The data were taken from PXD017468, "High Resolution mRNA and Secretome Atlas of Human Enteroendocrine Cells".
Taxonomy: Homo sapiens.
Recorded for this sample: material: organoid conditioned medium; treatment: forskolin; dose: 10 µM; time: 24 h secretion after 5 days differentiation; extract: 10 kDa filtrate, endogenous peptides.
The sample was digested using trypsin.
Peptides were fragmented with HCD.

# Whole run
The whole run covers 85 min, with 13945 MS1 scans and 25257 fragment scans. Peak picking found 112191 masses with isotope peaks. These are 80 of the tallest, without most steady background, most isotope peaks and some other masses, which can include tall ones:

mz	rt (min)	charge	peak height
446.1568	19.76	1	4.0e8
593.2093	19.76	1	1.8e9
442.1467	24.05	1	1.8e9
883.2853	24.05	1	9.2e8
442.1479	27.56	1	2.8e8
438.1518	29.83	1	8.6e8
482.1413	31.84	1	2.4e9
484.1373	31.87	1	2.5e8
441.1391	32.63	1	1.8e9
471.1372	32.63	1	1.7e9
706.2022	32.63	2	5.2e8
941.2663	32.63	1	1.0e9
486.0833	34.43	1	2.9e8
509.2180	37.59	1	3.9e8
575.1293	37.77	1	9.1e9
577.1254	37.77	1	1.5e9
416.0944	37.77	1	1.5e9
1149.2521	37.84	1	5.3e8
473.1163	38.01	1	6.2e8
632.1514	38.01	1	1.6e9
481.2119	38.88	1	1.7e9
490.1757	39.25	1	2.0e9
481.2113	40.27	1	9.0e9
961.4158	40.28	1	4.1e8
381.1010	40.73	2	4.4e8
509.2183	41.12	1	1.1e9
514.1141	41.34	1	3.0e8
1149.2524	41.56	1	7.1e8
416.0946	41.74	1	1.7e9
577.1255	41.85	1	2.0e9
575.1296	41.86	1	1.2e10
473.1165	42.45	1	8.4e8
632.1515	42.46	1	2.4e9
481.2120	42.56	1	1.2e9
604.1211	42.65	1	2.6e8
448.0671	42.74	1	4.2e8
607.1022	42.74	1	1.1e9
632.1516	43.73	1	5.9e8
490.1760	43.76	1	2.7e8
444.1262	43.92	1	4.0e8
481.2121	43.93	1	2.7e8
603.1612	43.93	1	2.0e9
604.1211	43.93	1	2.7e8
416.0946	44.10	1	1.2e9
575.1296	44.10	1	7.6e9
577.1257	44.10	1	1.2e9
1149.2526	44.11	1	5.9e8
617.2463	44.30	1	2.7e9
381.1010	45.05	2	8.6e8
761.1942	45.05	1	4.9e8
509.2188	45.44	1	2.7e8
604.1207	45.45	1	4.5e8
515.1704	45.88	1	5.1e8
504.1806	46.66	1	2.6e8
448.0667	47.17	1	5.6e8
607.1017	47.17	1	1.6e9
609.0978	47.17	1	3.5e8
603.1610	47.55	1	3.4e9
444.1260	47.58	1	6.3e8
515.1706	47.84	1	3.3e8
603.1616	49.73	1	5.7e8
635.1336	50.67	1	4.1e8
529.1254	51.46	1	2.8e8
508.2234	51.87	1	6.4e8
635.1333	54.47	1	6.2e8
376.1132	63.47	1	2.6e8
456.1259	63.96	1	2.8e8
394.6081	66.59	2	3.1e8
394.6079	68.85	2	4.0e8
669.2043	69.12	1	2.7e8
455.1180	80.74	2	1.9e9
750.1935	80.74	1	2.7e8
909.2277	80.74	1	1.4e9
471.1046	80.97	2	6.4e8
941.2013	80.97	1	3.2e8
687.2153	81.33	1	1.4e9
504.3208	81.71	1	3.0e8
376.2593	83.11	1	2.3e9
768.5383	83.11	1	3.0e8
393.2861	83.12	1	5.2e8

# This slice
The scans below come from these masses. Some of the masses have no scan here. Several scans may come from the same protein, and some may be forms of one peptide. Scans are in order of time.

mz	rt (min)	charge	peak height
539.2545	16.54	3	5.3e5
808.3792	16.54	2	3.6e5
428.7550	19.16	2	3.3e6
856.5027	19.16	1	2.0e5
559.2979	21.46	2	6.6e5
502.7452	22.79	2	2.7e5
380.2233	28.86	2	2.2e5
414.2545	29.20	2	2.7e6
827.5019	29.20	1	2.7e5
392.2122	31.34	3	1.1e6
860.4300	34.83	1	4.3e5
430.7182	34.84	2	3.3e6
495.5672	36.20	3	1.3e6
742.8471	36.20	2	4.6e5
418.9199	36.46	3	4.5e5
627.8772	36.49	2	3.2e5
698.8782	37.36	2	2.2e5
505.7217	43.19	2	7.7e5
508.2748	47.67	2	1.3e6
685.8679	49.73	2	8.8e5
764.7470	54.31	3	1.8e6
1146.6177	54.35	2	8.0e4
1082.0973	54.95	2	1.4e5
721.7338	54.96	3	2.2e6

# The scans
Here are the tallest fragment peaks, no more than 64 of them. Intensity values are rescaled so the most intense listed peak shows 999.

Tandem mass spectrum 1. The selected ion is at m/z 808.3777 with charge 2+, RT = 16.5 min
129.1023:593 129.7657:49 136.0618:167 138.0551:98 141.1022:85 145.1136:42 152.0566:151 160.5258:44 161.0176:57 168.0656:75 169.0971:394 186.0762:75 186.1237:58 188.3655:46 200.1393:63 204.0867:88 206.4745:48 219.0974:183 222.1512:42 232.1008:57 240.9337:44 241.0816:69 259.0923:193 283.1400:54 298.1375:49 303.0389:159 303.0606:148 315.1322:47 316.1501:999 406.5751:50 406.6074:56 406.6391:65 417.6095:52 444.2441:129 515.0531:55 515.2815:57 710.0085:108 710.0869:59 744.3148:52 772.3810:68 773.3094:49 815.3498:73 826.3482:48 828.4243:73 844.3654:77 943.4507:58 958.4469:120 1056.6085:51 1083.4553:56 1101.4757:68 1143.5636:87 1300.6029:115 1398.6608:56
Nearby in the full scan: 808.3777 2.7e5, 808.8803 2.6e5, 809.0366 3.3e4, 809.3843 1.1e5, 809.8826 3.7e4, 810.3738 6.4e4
Matches:
* EEVDGKADGAEAKPAE	very strong
Protein: Myosin-9 (MYH9, P35579)
Labelled peaks: 316.1501 [y3], 259.0923 [b2], 219.0974 [y2], 444.2441 [y4], 958.4469 [y10], 1300.6029 [b13], 1143.5636 [y12], 844.3654 [b8], 241.0816 [b2-H2O], 1101.4757 [b11], 772.3810 [y8], 515.2815 [y5], 1083.4553 [b11-H2O], 298.1375 [y3-H2O], 315.1322 [int ADGA]

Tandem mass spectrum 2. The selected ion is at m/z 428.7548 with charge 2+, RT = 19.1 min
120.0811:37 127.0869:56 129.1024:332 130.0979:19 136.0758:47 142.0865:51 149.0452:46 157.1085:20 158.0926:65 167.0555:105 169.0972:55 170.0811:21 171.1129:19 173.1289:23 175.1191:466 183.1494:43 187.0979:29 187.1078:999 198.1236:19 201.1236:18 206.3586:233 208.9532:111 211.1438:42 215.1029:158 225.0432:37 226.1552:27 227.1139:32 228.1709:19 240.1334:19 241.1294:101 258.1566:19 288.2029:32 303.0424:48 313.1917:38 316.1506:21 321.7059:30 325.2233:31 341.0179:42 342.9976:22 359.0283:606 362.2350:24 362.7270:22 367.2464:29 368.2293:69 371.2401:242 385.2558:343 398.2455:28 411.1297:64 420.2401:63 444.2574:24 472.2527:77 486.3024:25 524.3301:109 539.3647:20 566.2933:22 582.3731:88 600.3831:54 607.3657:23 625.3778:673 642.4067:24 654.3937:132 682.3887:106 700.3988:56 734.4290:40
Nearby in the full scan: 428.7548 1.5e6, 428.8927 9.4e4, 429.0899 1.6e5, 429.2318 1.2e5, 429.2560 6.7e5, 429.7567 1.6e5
Matches:
* DVTRPLR	very strong
Protein: Growth/differentiation factor 15 (GDF15, Q99988)
Labelled peaks: 187.1078 [a2], 625.3778 [y5-NH3], 175.1191 [y1], 385.2558 [y3], 371.2401 [y6++], 215.1029 [b2], 654.3937 [a6], 524.3301 [y4-NH3], 682.3887 [b6], 472.2527 [b4], 368.2293 [y3-NH3], 158.0926 [y1-NH3], 420.2401 [p-NH3++], 183.1494 [int PL-CO], 211.1438 [int PL], 313.1917 [y5-NH3++], 288.2029 [y2], 321.7059 [y5++], 367.2464 [y3-H2O], 444.2574 [a4], 362.2350 [y6-H2O++], 642.4067 [y5], 173.1289 [int VT-CO], 362.7270 [y6-NH3++], 316.1506 [b3], 157.1085 [y1-H2O], 258.1566 [int TR], 201.1236 [int VT]

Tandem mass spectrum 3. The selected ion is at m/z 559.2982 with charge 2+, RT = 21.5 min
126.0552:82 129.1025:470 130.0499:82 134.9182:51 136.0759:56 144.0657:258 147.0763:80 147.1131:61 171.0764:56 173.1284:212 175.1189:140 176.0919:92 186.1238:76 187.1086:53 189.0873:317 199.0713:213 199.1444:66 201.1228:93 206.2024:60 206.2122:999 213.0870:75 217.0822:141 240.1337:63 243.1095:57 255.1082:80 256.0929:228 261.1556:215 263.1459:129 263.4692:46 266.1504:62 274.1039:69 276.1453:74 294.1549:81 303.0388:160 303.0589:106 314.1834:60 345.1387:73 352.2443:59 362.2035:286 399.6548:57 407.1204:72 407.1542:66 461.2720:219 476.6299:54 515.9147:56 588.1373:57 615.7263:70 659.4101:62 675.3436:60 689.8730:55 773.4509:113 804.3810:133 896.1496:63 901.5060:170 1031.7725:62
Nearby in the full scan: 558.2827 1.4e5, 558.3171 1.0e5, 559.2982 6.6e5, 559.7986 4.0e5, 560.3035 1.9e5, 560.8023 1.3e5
Matches:
* DTGANVVVTGGK	very strong
Protein: T-complex protein 1 subunit theta (CCT8, P50990)
Labelled peaks: 129.1025 [y1-H2O], 189.0873 [a2], 362.2035 [y4], 256.0929 [b3-H2O], 461.2720 [y5], 261.1556 [y3], 199.0713 [b2-H2O], 901.5060 [y10], 217.0822 [b2], 773.4509 [y8], 186.1238 [y2-H2O], 345.1387 [b4], 274.1039 [b3], 659.4101 [y7], 147.1131 [y1], 243.1095 [int GAN], 187.1086 [y2-NH3]

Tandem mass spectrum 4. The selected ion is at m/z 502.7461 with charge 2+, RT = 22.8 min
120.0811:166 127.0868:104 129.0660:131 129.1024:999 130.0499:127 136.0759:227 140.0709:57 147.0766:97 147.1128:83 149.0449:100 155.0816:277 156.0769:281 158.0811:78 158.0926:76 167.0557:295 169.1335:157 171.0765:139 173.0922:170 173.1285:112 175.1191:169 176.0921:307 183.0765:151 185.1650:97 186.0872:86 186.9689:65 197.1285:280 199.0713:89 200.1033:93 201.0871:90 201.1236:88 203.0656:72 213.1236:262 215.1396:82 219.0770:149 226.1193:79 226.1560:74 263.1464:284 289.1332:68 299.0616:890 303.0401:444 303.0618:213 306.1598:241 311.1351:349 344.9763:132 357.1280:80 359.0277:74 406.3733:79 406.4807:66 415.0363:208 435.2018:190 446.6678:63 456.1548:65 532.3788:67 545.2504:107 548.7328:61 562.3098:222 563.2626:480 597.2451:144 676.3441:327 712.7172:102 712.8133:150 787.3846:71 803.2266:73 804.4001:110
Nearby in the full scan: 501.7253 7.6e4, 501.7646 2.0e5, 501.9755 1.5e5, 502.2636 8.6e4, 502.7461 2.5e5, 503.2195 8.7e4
Matches:
* EAQIQEMR	very strong
Protein: Myosin-9 (MYH9, P35579)
Labelled peaks: 563.2626 [y4], 311.1351 [b3-H2O], 676.3441 [y5], 306.1598 [y2], 435.2018 [y3], 173.0922 [a2], 175.1191 [y1], 183.0765 [b2-H2O], 804.4001 [y6], 545.2504 [y4-H2O], 201.0871 [b2], 158.0926 [y1-NH3], 787.3846 [y6-NH3], 289.1332 [y2-NH3]

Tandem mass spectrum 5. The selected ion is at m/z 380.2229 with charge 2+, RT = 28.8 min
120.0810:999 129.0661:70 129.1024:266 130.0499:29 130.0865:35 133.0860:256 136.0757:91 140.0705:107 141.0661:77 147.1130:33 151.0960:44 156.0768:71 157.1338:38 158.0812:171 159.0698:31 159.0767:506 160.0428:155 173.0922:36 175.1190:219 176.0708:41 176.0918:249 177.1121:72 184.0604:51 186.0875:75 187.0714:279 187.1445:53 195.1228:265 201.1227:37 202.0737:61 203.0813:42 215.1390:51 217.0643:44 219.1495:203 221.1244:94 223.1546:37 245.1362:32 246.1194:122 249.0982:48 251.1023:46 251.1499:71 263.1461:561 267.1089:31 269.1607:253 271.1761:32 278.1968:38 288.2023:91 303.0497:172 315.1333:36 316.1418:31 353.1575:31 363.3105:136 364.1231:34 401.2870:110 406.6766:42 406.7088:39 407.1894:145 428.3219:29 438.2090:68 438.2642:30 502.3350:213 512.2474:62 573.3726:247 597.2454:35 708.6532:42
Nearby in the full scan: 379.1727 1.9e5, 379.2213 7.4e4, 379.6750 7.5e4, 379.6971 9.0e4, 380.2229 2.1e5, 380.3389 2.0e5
Matches:
* DAATILR	very strong
Protein: T-complex protein 1 subunit theta (CCT8, P50990)
Labelled peaks: 159.0767 [a2], 187.0714 [b2], 573.3726 [y5], 175.1190 [y1], 502.3350 [y4], 401.2870 [y3], 288.2023 [y2], 271.1761 [y2-NH3]

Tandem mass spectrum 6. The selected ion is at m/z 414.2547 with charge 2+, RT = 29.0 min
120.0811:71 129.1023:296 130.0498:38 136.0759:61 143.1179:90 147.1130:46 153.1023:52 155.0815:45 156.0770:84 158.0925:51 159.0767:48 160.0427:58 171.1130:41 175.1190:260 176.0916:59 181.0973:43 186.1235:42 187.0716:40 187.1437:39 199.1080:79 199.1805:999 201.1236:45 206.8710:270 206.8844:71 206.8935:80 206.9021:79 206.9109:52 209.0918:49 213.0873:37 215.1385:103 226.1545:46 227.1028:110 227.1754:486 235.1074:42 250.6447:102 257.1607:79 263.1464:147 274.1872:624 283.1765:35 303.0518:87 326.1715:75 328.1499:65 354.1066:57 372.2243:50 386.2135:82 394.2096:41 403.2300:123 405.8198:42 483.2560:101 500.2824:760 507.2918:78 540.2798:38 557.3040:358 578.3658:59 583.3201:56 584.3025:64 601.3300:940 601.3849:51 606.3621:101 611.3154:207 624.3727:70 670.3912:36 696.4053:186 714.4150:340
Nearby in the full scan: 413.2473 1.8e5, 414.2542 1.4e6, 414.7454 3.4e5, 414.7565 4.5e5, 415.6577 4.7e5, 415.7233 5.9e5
Matches:
* ILTPEVR	very strong
Protein: Growth/differentiation factor 15 (GDF15, Q99988)
Labelled peaks: 199.1805 [a2], 601.3300 [y5], 500.2824 [y4], 274.1872 [y2], 227.1754 [b2], 714.4150 [y6], 175.1190 [y1], 696.4053 [y6-H2O], 403.2300 [y3], 227.1028 [int PE], 215.1385 [int LT], 250.6447 [y4++], 483.2560 [y4-NH3], 199.1080 [int TP], 257.1607 [y2-NH3], 326.1715 [int PEV], 328.1499 [int TPE], 584.3025 [y5-NH3], 583.3201 [y5-H2O], 158.0925 [y1-NH3], 209.0918 [int PE-H2O], 181.0973 [int TP-H2O], 171.1130 [int TP-CO], 187.1437 [int LT-CO]

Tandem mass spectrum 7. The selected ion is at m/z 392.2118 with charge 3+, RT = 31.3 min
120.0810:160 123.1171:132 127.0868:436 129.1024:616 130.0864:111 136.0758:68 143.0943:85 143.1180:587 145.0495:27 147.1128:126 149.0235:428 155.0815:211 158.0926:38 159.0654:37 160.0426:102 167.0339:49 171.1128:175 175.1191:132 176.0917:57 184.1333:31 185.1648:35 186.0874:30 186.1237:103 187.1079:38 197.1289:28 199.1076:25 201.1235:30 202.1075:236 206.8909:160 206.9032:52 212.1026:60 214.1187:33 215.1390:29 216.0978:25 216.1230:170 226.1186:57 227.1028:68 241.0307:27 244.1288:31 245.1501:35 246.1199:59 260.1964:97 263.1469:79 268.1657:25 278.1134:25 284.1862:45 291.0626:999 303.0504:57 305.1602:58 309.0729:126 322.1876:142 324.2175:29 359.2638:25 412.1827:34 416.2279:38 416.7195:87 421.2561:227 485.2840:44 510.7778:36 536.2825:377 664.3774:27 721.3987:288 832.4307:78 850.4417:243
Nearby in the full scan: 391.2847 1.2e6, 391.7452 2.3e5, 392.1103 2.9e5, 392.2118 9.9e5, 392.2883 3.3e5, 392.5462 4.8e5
Matches:
* GPGIEGKDVFR	very strong
Protein: Filamin-B (FLNB, O75369)
Labelled peaks: 127.0868 [a2], 536.2825 [y4], 721.3987 [y6], 850.4417 [y7], 421.2561 [y3], 155.0815 [b2], 120.0810 [imm F], 322.1876 [y2], 175.1191 [y1], 416.7195 [y7-H2O++], 832.4307 [y7-H2O], 212.1026 [b3], 305.1602 [y2-NH3], 158.0926 [y1-NH3], 510.7778 [y9++], 664.3774 [y5], 268.1657 [int PGI]

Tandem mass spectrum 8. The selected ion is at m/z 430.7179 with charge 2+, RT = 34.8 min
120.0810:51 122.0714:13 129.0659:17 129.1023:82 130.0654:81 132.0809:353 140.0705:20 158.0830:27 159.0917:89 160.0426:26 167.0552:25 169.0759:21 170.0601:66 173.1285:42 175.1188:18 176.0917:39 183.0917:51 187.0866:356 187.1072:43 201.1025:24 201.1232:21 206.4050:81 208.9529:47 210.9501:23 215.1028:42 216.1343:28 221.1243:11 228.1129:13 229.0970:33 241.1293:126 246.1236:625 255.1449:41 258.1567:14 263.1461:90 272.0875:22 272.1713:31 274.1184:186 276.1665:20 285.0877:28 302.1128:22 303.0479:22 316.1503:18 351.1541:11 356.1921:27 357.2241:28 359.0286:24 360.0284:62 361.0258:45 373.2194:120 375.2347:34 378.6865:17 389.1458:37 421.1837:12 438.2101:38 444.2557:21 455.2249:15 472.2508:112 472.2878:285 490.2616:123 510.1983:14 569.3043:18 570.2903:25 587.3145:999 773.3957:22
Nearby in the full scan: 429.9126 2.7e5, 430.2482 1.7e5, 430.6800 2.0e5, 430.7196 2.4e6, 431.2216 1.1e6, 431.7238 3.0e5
Matches:
* SWDVTRP	very strong
Protein: Growth/differentiation factor 15 (GDF15, Q99988)
Labelled peaks: 587.3145 [y5], 246.1236 [a2], 472.2878 [y4], 274.1184 [b2], 373.2194 [y3], 472.2508 [int DVTR], 159.0917 [imm W], 187.1072 [int DV-CO], 173.1285 [int VT-CO], 215.1028 [int DV], 255.1449 [y2-NH3], 389.1458 [b3], 272.1713 [y2], 357.2241 [int VTR], 356.1921 [y3-NH3], 570.2903 [y5-NH3], 302.1128 [int WD], 773.3957 [y6], 201.1232 [int VT], 569.3043 [y5-H2O], 316.1503 [int DVT], 378.6865 [y6-NH3++], 258.1567 [int TR]

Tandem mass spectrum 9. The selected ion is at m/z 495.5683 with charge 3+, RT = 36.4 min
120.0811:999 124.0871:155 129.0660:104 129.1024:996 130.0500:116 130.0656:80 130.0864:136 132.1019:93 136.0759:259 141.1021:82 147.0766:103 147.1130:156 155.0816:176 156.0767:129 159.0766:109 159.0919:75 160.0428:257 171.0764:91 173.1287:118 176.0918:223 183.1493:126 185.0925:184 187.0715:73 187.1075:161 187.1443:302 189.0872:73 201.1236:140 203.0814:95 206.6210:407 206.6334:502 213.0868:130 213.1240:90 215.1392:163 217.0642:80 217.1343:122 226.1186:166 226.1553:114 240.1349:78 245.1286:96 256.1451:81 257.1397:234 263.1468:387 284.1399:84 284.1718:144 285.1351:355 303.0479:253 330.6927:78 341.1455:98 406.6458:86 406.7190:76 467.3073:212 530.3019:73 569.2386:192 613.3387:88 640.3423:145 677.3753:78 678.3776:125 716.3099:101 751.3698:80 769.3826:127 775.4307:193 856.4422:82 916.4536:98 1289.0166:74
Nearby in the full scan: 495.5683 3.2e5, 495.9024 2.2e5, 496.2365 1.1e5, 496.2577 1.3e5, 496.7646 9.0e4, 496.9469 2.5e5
Matches:
* DPAGPMFEGADIHK	very strong
Protein: Endothelial lipase (LIPG, Q9Y5X9)
Labelled peaks: 120.0811 [imm F], 129.1024 [y1-H2O], 569.2386 [b6], 185.0925 [a2], 226.1186 [int PAG], 147.1130 [y1], 640.3423 [y6], 284.1718 [y2], 130.0864 [y1-NH3], 213.0868 [b2], 769.3826 [y7], 716.3099 [b7], 341.1455 [b4], 916.4536 [y8], 751.3698 [y7-H2O]

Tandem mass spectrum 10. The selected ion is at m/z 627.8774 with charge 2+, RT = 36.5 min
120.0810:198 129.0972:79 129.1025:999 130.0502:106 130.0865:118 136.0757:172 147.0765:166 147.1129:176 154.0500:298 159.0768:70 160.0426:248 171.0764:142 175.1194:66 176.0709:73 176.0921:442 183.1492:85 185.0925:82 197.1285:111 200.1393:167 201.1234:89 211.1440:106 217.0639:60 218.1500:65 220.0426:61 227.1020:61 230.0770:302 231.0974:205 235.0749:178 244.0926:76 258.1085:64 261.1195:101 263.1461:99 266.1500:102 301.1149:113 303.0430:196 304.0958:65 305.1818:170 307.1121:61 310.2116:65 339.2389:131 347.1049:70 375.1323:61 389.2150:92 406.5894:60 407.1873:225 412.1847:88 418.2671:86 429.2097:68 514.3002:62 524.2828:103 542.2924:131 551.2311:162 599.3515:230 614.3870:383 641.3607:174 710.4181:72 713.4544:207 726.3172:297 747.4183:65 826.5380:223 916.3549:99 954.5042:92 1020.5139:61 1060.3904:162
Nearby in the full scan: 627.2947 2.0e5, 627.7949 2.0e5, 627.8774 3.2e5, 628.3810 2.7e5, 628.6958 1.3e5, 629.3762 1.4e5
Matches:
* DNAKLVPVLSAK	very strong
Protein: Transaldolase (TALDO1, P37837)
Labelled peaks: 129.1025 [y1-H2O], 614.3870 [y6], 230.0770 [b2], 826.5380 [y8], 713.4544 [y7], 147.1129 [y1], 641.3607 [b6], 305.1818 [y3], 200.1393 [y2-H2O], 542.2924 [b5], 130.0865 [y1-NH3], 301.1149 [b3], 524.2828 [b5-H2O], 201.1234 [y2-NH3], 412.1847 [b4-NH3], 418.2671 [y4], 429.2097 [b4], 218.1500 [y2], 310.2116 [int LVP], 514.3002 [a5]

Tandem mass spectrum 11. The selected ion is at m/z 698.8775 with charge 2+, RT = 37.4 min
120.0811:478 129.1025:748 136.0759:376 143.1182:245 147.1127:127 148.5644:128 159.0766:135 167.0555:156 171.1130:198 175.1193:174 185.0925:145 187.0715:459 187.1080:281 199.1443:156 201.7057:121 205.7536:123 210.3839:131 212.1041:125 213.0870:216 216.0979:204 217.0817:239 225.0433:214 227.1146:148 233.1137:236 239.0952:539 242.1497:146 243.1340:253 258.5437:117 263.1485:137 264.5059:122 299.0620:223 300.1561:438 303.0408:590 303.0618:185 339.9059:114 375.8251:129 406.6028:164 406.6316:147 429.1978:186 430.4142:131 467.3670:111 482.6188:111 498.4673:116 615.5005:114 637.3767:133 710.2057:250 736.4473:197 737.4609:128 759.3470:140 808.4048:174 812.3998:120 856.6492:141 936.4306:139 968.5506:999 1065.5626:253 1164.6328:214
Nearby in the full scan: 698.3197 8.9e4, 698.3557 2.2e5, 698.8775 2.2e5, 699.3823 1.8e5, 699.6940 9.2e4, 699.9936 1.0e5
Matches:
* DALEPGQRVVVVD	weak
Protein: Adenine phosphoribosyltransferase (APRT, P07741), if the peptide is right
Labelled peaks: 968.5506 [y9], 187.0715 [b2], 300.1561 [b3], 1065.5626 [b10], 233.1137 [y2], 1164.6328 [b11], 429.1978 [b4], 159.0766 [a2], 637.3767 [int PGQRVV]

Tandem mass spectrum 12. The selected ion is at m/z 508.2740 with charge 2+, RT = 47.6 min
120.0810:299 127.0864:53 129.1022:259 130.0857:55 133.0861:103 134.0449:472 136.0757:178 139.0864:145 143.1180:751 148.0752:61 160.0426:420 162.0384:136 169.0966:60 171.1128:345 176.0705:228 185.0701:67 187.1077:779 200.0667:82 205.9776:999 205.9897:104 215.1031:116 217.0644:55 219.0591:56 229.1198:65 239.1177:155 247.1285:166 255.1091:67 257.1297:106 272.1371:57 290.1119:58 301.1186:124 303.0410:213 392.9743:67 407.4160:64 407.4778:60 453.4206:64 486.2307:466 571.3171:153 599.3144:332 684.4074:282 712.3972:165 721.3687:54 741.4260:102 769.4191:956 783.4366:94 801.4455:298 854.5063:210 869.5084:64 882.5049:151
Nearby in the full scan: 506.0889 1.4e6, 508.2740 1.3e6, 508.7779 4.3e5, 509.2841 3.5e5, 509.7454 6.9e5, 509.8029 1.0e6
Matches:
* DVDRIIGLD	very strong
Protein: Myosin-9 (MYH9, P35579)
Labelled peaks: 769.4191 [b7], 187.1077 [a2], 134.0449 [y1], 486.2307 [b4], 599.3144 [b5], 801.4455 [y7], 684.4074 [a6], 854.5063 [a8], 247.1285 [y2], 712.3972 [b6], 571.3171 [a5], 882.5049 [b8], 215.1031 [b2], 741.4260 [a7], 783.4366 [y7-H2O], 229.1198 [y2-H2O]

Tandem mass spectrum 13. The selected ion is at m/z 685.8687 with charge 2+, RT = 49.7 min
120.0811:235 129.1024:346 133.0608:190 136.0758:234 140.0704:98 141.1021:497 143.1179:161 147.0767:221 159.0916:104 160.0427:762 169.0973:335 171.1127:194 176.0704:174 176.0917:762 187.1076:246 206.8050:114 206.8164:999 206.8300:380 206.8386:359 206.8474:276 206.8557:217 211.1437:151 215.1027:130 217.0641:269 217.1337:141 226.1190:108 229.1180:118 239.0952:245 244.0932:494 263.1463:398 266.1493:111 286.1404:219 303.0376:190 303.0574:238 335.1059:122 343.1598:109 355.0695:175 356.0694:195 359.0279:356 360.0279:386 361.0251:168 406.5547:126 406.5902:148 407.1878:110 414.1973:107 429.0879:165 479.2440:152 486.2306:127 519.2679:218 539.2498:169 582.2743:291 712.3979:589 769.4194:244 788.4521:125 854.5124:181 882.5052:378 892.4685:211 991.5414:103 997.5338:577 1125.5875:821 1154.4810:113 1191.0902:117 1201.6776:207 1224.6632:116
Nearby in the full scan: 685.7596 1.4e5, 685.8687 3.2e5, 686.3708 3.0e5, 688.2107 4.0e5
Relative to scan 12, the neutral mass is about 355.19 Da heavier. Shared peaks include scan 12's b2, b4, b6, b7 and b8.
Matches:
* DVDRIIGLDQVAG	very strong
Protein: Myosin-9 (MYH9, P35579)
Labelled peaks: 1125.5875 [b10], 712.3979 [b6], 997.5338 [b9], 882.5052 [b8], 187.1076 [a2], 769.4194 [b7], 147.0767 [y2], 286.1404 [int GLD], 854.5124 [a8], 215.1027 [b2], 486.2306 [b4], 1224.6632 [b11], 343.1598 [int DQV], 414.1973 [int GLDQ]

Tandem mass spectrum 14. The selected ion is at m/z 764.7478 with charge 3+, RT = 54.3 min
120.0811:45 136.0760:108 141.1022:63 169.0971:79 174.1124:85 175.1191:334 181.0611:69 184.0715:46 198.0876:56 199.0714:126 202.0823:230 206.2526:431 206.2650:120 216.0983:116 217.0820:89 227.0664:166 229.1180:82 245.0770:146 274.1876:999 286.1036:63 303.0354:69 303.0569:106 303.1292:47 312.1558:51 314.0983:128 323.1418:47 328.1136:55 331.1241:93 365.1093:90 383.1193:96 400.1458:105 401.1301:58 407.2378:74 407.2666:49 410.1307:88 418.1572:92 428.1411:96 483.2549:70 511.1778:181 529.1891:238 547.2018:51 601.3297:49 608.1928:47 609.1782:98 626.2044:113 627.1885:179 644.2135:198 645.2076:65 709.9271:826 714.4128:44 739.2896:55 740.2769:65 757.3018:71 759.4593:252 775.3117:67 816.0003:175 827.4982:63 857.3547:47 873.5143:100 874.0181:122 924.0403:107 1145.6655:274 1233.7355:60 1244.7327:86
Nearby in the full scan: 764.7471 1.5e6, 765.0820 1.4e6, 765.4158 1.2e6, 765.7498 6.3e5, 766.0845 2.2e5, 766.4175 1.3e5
Compared with scan 6, the neutral mass is about 1464.73 Da heavier. Shared peaks include that scan's y1, y2, y5 and y6.
Matches:
* EDSNTDLVPAPAVRILTPEVR	very strong
Protein: Growth/differentiation factor 15 (GDF15, Q99988)
Labelled peaks: 274.1876 [y2], 709.9271 [y13++], 175.1191 [y1], 759.4593 [y14++], 529.1891 [b5-H2O], 202.0823 [int SN], 644.2135 [b6-H2O], 816.0003 [y15++], 227.0664 [b2-H2O], 245.0770 [b2], 314.0983 [b3-H2O], 874.0181 [y16++ 13C], 216.0983 [int NT], 924.0403 [y17++], 873.5143 [y16++], 428.1411 [b4-H2O], 331.1241 [int NTD], 418.1572 [int DSNT], 217.0820 [a2], 229.1180 [int DL], 169.0971 [int PA], 757.3018 [b7-H2O], 483.2549 [y4-NH3], 775.3117 [b7], 827.4982 [y7], 141.1022 [int PA-CO], 1233.7355 [y11-NH3], 198.0876 [int NT-H2O], 547.2018 [b5], 601.3297 [y5], 857.3547 [b8-NH3], 303.1292 [int SNT], 184.0715 [int SN-H2O], 714.4128 [y6]

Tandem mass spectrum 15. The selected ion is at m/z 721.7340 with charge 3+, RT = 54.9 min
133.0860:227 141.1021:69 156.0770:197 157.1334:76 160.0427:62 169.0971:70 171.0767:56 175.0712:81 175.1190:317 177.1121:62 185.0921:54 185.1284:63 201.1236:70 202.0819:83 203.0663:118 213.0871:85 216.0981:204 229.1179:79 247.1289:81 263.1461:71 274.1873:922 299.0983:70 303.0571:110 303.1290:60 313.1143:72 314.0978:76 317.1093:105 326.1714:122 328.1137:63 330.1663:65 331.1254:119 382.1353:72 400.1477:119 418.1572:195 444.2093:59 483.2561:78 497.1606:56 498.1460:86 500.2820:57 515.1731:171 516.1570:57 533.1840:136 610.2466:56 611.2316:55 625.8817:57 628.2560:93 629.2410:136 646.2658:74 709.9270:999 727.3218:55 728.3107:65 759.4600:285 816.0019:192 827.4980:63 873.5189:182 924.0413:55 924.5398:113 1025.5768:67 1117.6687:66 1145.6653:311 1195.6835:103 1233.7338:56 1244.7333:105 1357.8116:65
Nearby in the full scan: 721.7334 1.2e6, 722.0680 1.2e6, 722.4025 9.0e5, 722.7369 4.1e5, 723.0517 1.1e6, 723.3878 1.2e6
Relative to scan 14, this peptide measures about 129.04 Da lighter. Shared peaks include scan 14's y1, y2, y7, y13++, y14++, y15++, y16++ and y17++. Shifted by that mass: scan 14's b5 to 418.1572 (b4 here), b7 to 646.2658 (b6 here).
Matches:
* DSNTDLVPAPAVRILTPEVR	very strong
Protein: Growth/differentiation factor 15 (GDF15, Q99988)
Labelled peaks: 709.9270 [y13++], 274.1873 [y2], 175.1190 [y1], 759.4600 [y14++], 216.0981 [int NT], 418.1572 [b4], 816.0019 [y15++], 873.5189 [y16++], 515.1731 [b5-H2O], 533.1840 [b5], 629.2410 [b6-NH3], 326.1714 [int PEV], 331.1254 [int NTD], 400.1477 [b4-H2O], 203.0663 [b2], 924.5398 [y17++ 13C], 317.1093 [b3], 628.2560 [b6-H2O], 202.0819 [int SN], 175.0712 [a2], 229.1179 [int DL], 483.2561 [y4-NH3], 646.2658 [b6], 313.1143 [int NTD-H2O], 299.0983 [b3-H2O], 201.1236 [int DL-CO], 169.0971 [int PA], 141.1021 [int PA-CO], 728.3107 [b7-NH3], 330.1663 [int TDL], 827.4980 [y7], 303.1290 [int SNT], 444.2093 [int NTDL], 500.2820 [y4], 625.8817 [y11++], 516.1570 [b5-NH3], 1233.7338 [y11-NH3], 727.3218 [b7-H2O], 924.0413 [y17++]

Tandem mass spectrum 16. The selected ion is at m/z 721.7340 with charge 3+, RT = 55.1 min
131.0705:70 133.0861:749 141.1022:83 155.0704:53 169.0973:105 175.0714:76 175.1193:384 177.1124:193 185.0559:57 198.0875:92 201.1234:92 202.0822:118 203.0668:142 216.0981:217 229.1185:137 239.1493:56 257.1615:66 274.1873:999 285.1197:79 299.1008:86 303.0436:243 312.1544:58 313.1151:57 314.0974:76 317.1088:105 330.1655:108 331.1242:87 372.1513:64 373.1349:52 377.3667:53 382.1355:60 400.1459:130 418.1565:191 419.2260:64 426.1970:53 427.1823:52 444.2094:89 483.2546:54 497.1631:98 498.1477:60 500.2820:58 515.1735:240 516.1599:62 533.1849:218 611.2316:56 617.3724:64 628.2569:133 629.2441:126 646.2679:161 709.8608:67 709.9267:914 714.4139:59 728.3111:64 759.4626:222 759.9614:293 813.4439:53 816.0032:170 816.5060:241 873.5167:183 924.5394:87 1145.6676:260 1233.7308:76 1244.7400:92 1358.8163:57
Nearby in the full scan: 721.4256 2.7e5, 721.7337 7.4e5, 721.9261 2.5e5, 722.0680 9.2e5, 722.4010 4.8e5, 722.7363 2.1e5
The same precursor as scan 15 and at about the same time. Shared peaks include scan 15's b6, y1, y2, y4, y13++, y14++, y15++ and y16++.
Matches:
* DSNTDLVPAPAVRILTPEVR	very strong
Protein: Growth/differentiation factor 15 (GDF15, Q99988)
Labelled peaks: 274.1873 [y2], 709.9267 [y13++], 175.1193 [y1], 759.9614 [y14++ 13C], 816.5060 [y15++ 13C], 515.1735 [b5-H2O], 759.4626 [y14++], 533.1849 [b5], 216.0981 [int NT], 418.1565 [b4], 873.5167 [y16++], 816.0032 [y15++], 646.2679 [b6], 203.0668 [b2], 229.1185 [int DL], 628.2569 [b6-H2O], 400.1459 [b4-H2O], 629.2441 [b6-NH3], 202.0822 [int SN], 330.1655 [int TDL], 169.0973 [int PA], 317.1088 [b3], 198.0875 [int NT-H2O], 201.1234 [int DL-CO], 444.2094 [int NTDL], 331.1242 [int NTD], 299.1008 [b3-H2O], 141.1022 [int PA-CO], 175.0714 [a2], 1233.7308 [y11-NH3], 257.1615 [y2-NH3], 728.3111 [b7-NH3], 617.3724 [y11-NH3++], 516.1599 [b5-NH3], 714.4139 [y6], 500.2820 [y4], 312.1544 [int TDL-H2O], 185.0559 [b2-H2O], 313.1151 [int NTD-H2O], 483.2546 [y4-NH3]

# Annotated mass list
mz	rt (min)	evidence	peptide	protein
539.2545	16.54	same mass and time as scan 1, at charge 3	EEVDGKADGAEAKPAE	MYH9
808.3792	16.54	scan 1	EEVDGKADGAEAKPAE	MYH9
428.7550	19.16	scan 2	DVTRPLR	GDF15
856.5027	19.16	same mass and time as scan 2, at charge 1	DVTRPLR	GDF15
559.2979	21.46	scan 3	DTGANVVVTGGK	CCT8
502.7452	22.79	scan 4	EAQIQEMR	MYH9
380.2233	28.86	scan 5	DAATILR	CCT8
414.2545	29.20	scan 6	ILTPEVR	GDF15
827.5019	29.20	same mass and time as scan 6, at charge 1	ILTPEVR	GDF15
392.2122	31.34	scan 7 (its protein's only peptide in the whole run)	GPGIEGKDVFR	FLNB (rests on one peptide)
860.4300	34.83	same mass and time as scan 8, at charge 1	SWDVTRP	GDF15
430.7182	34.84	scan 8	SWDVTRP	GDF15
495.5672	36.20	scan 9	DPAGPMFEGADIHK	LIPG
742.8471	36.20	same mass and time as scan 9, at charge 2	DPAGPMFEGADIHK	LIPG
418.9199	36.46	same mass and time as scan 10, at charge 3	DNAKLVPVLSAK	TALDO1
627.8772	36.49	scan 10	DNAKLVPVLSAK	TALDO1
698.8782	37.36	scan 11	DALEPGQRVVVVD (uncertain)	APRT, if the peptide is right
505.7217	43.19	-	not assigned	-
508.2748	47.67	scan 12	DVDRIIGLD	MYH9
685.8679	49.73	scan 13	DVDRIIGLDQVAG	MYH9
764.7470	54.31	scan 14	EDSNTDLVPAPAVRILTPEVR	GDF15
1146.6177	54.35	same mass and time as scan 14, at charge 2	EDSNTDLVPAPAVRILTPEVR	GDF15
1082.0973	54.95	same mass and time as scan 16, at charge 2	DSNTDLVPAPAVRILTPEVR	GDF15
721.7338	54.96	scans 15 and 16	DSNTDLVPAPAVRILTPEVR	GDF15

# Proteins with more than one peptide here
- Scans 1, 4, 12 and 13: 4 peptides of Myosin-9 (MYH9, P35579). These scans cover residues 614-626, 1184-1191 and 1945-1960 of its 1960 residues.
- Scans 2, 6, 8, 14, 15 and 16: 5 peptides of Growth/differentiation factor 15 (GDF15, Q99988). These scans cover residues 74-94 and 134-142 of its 308 residues.
- Scans 3 and 5: 2 peptides of T-complex protein 1 subunit theta (CCT8, P50990). These scans cover residues 68-74 and 285-296 of its 548 residues.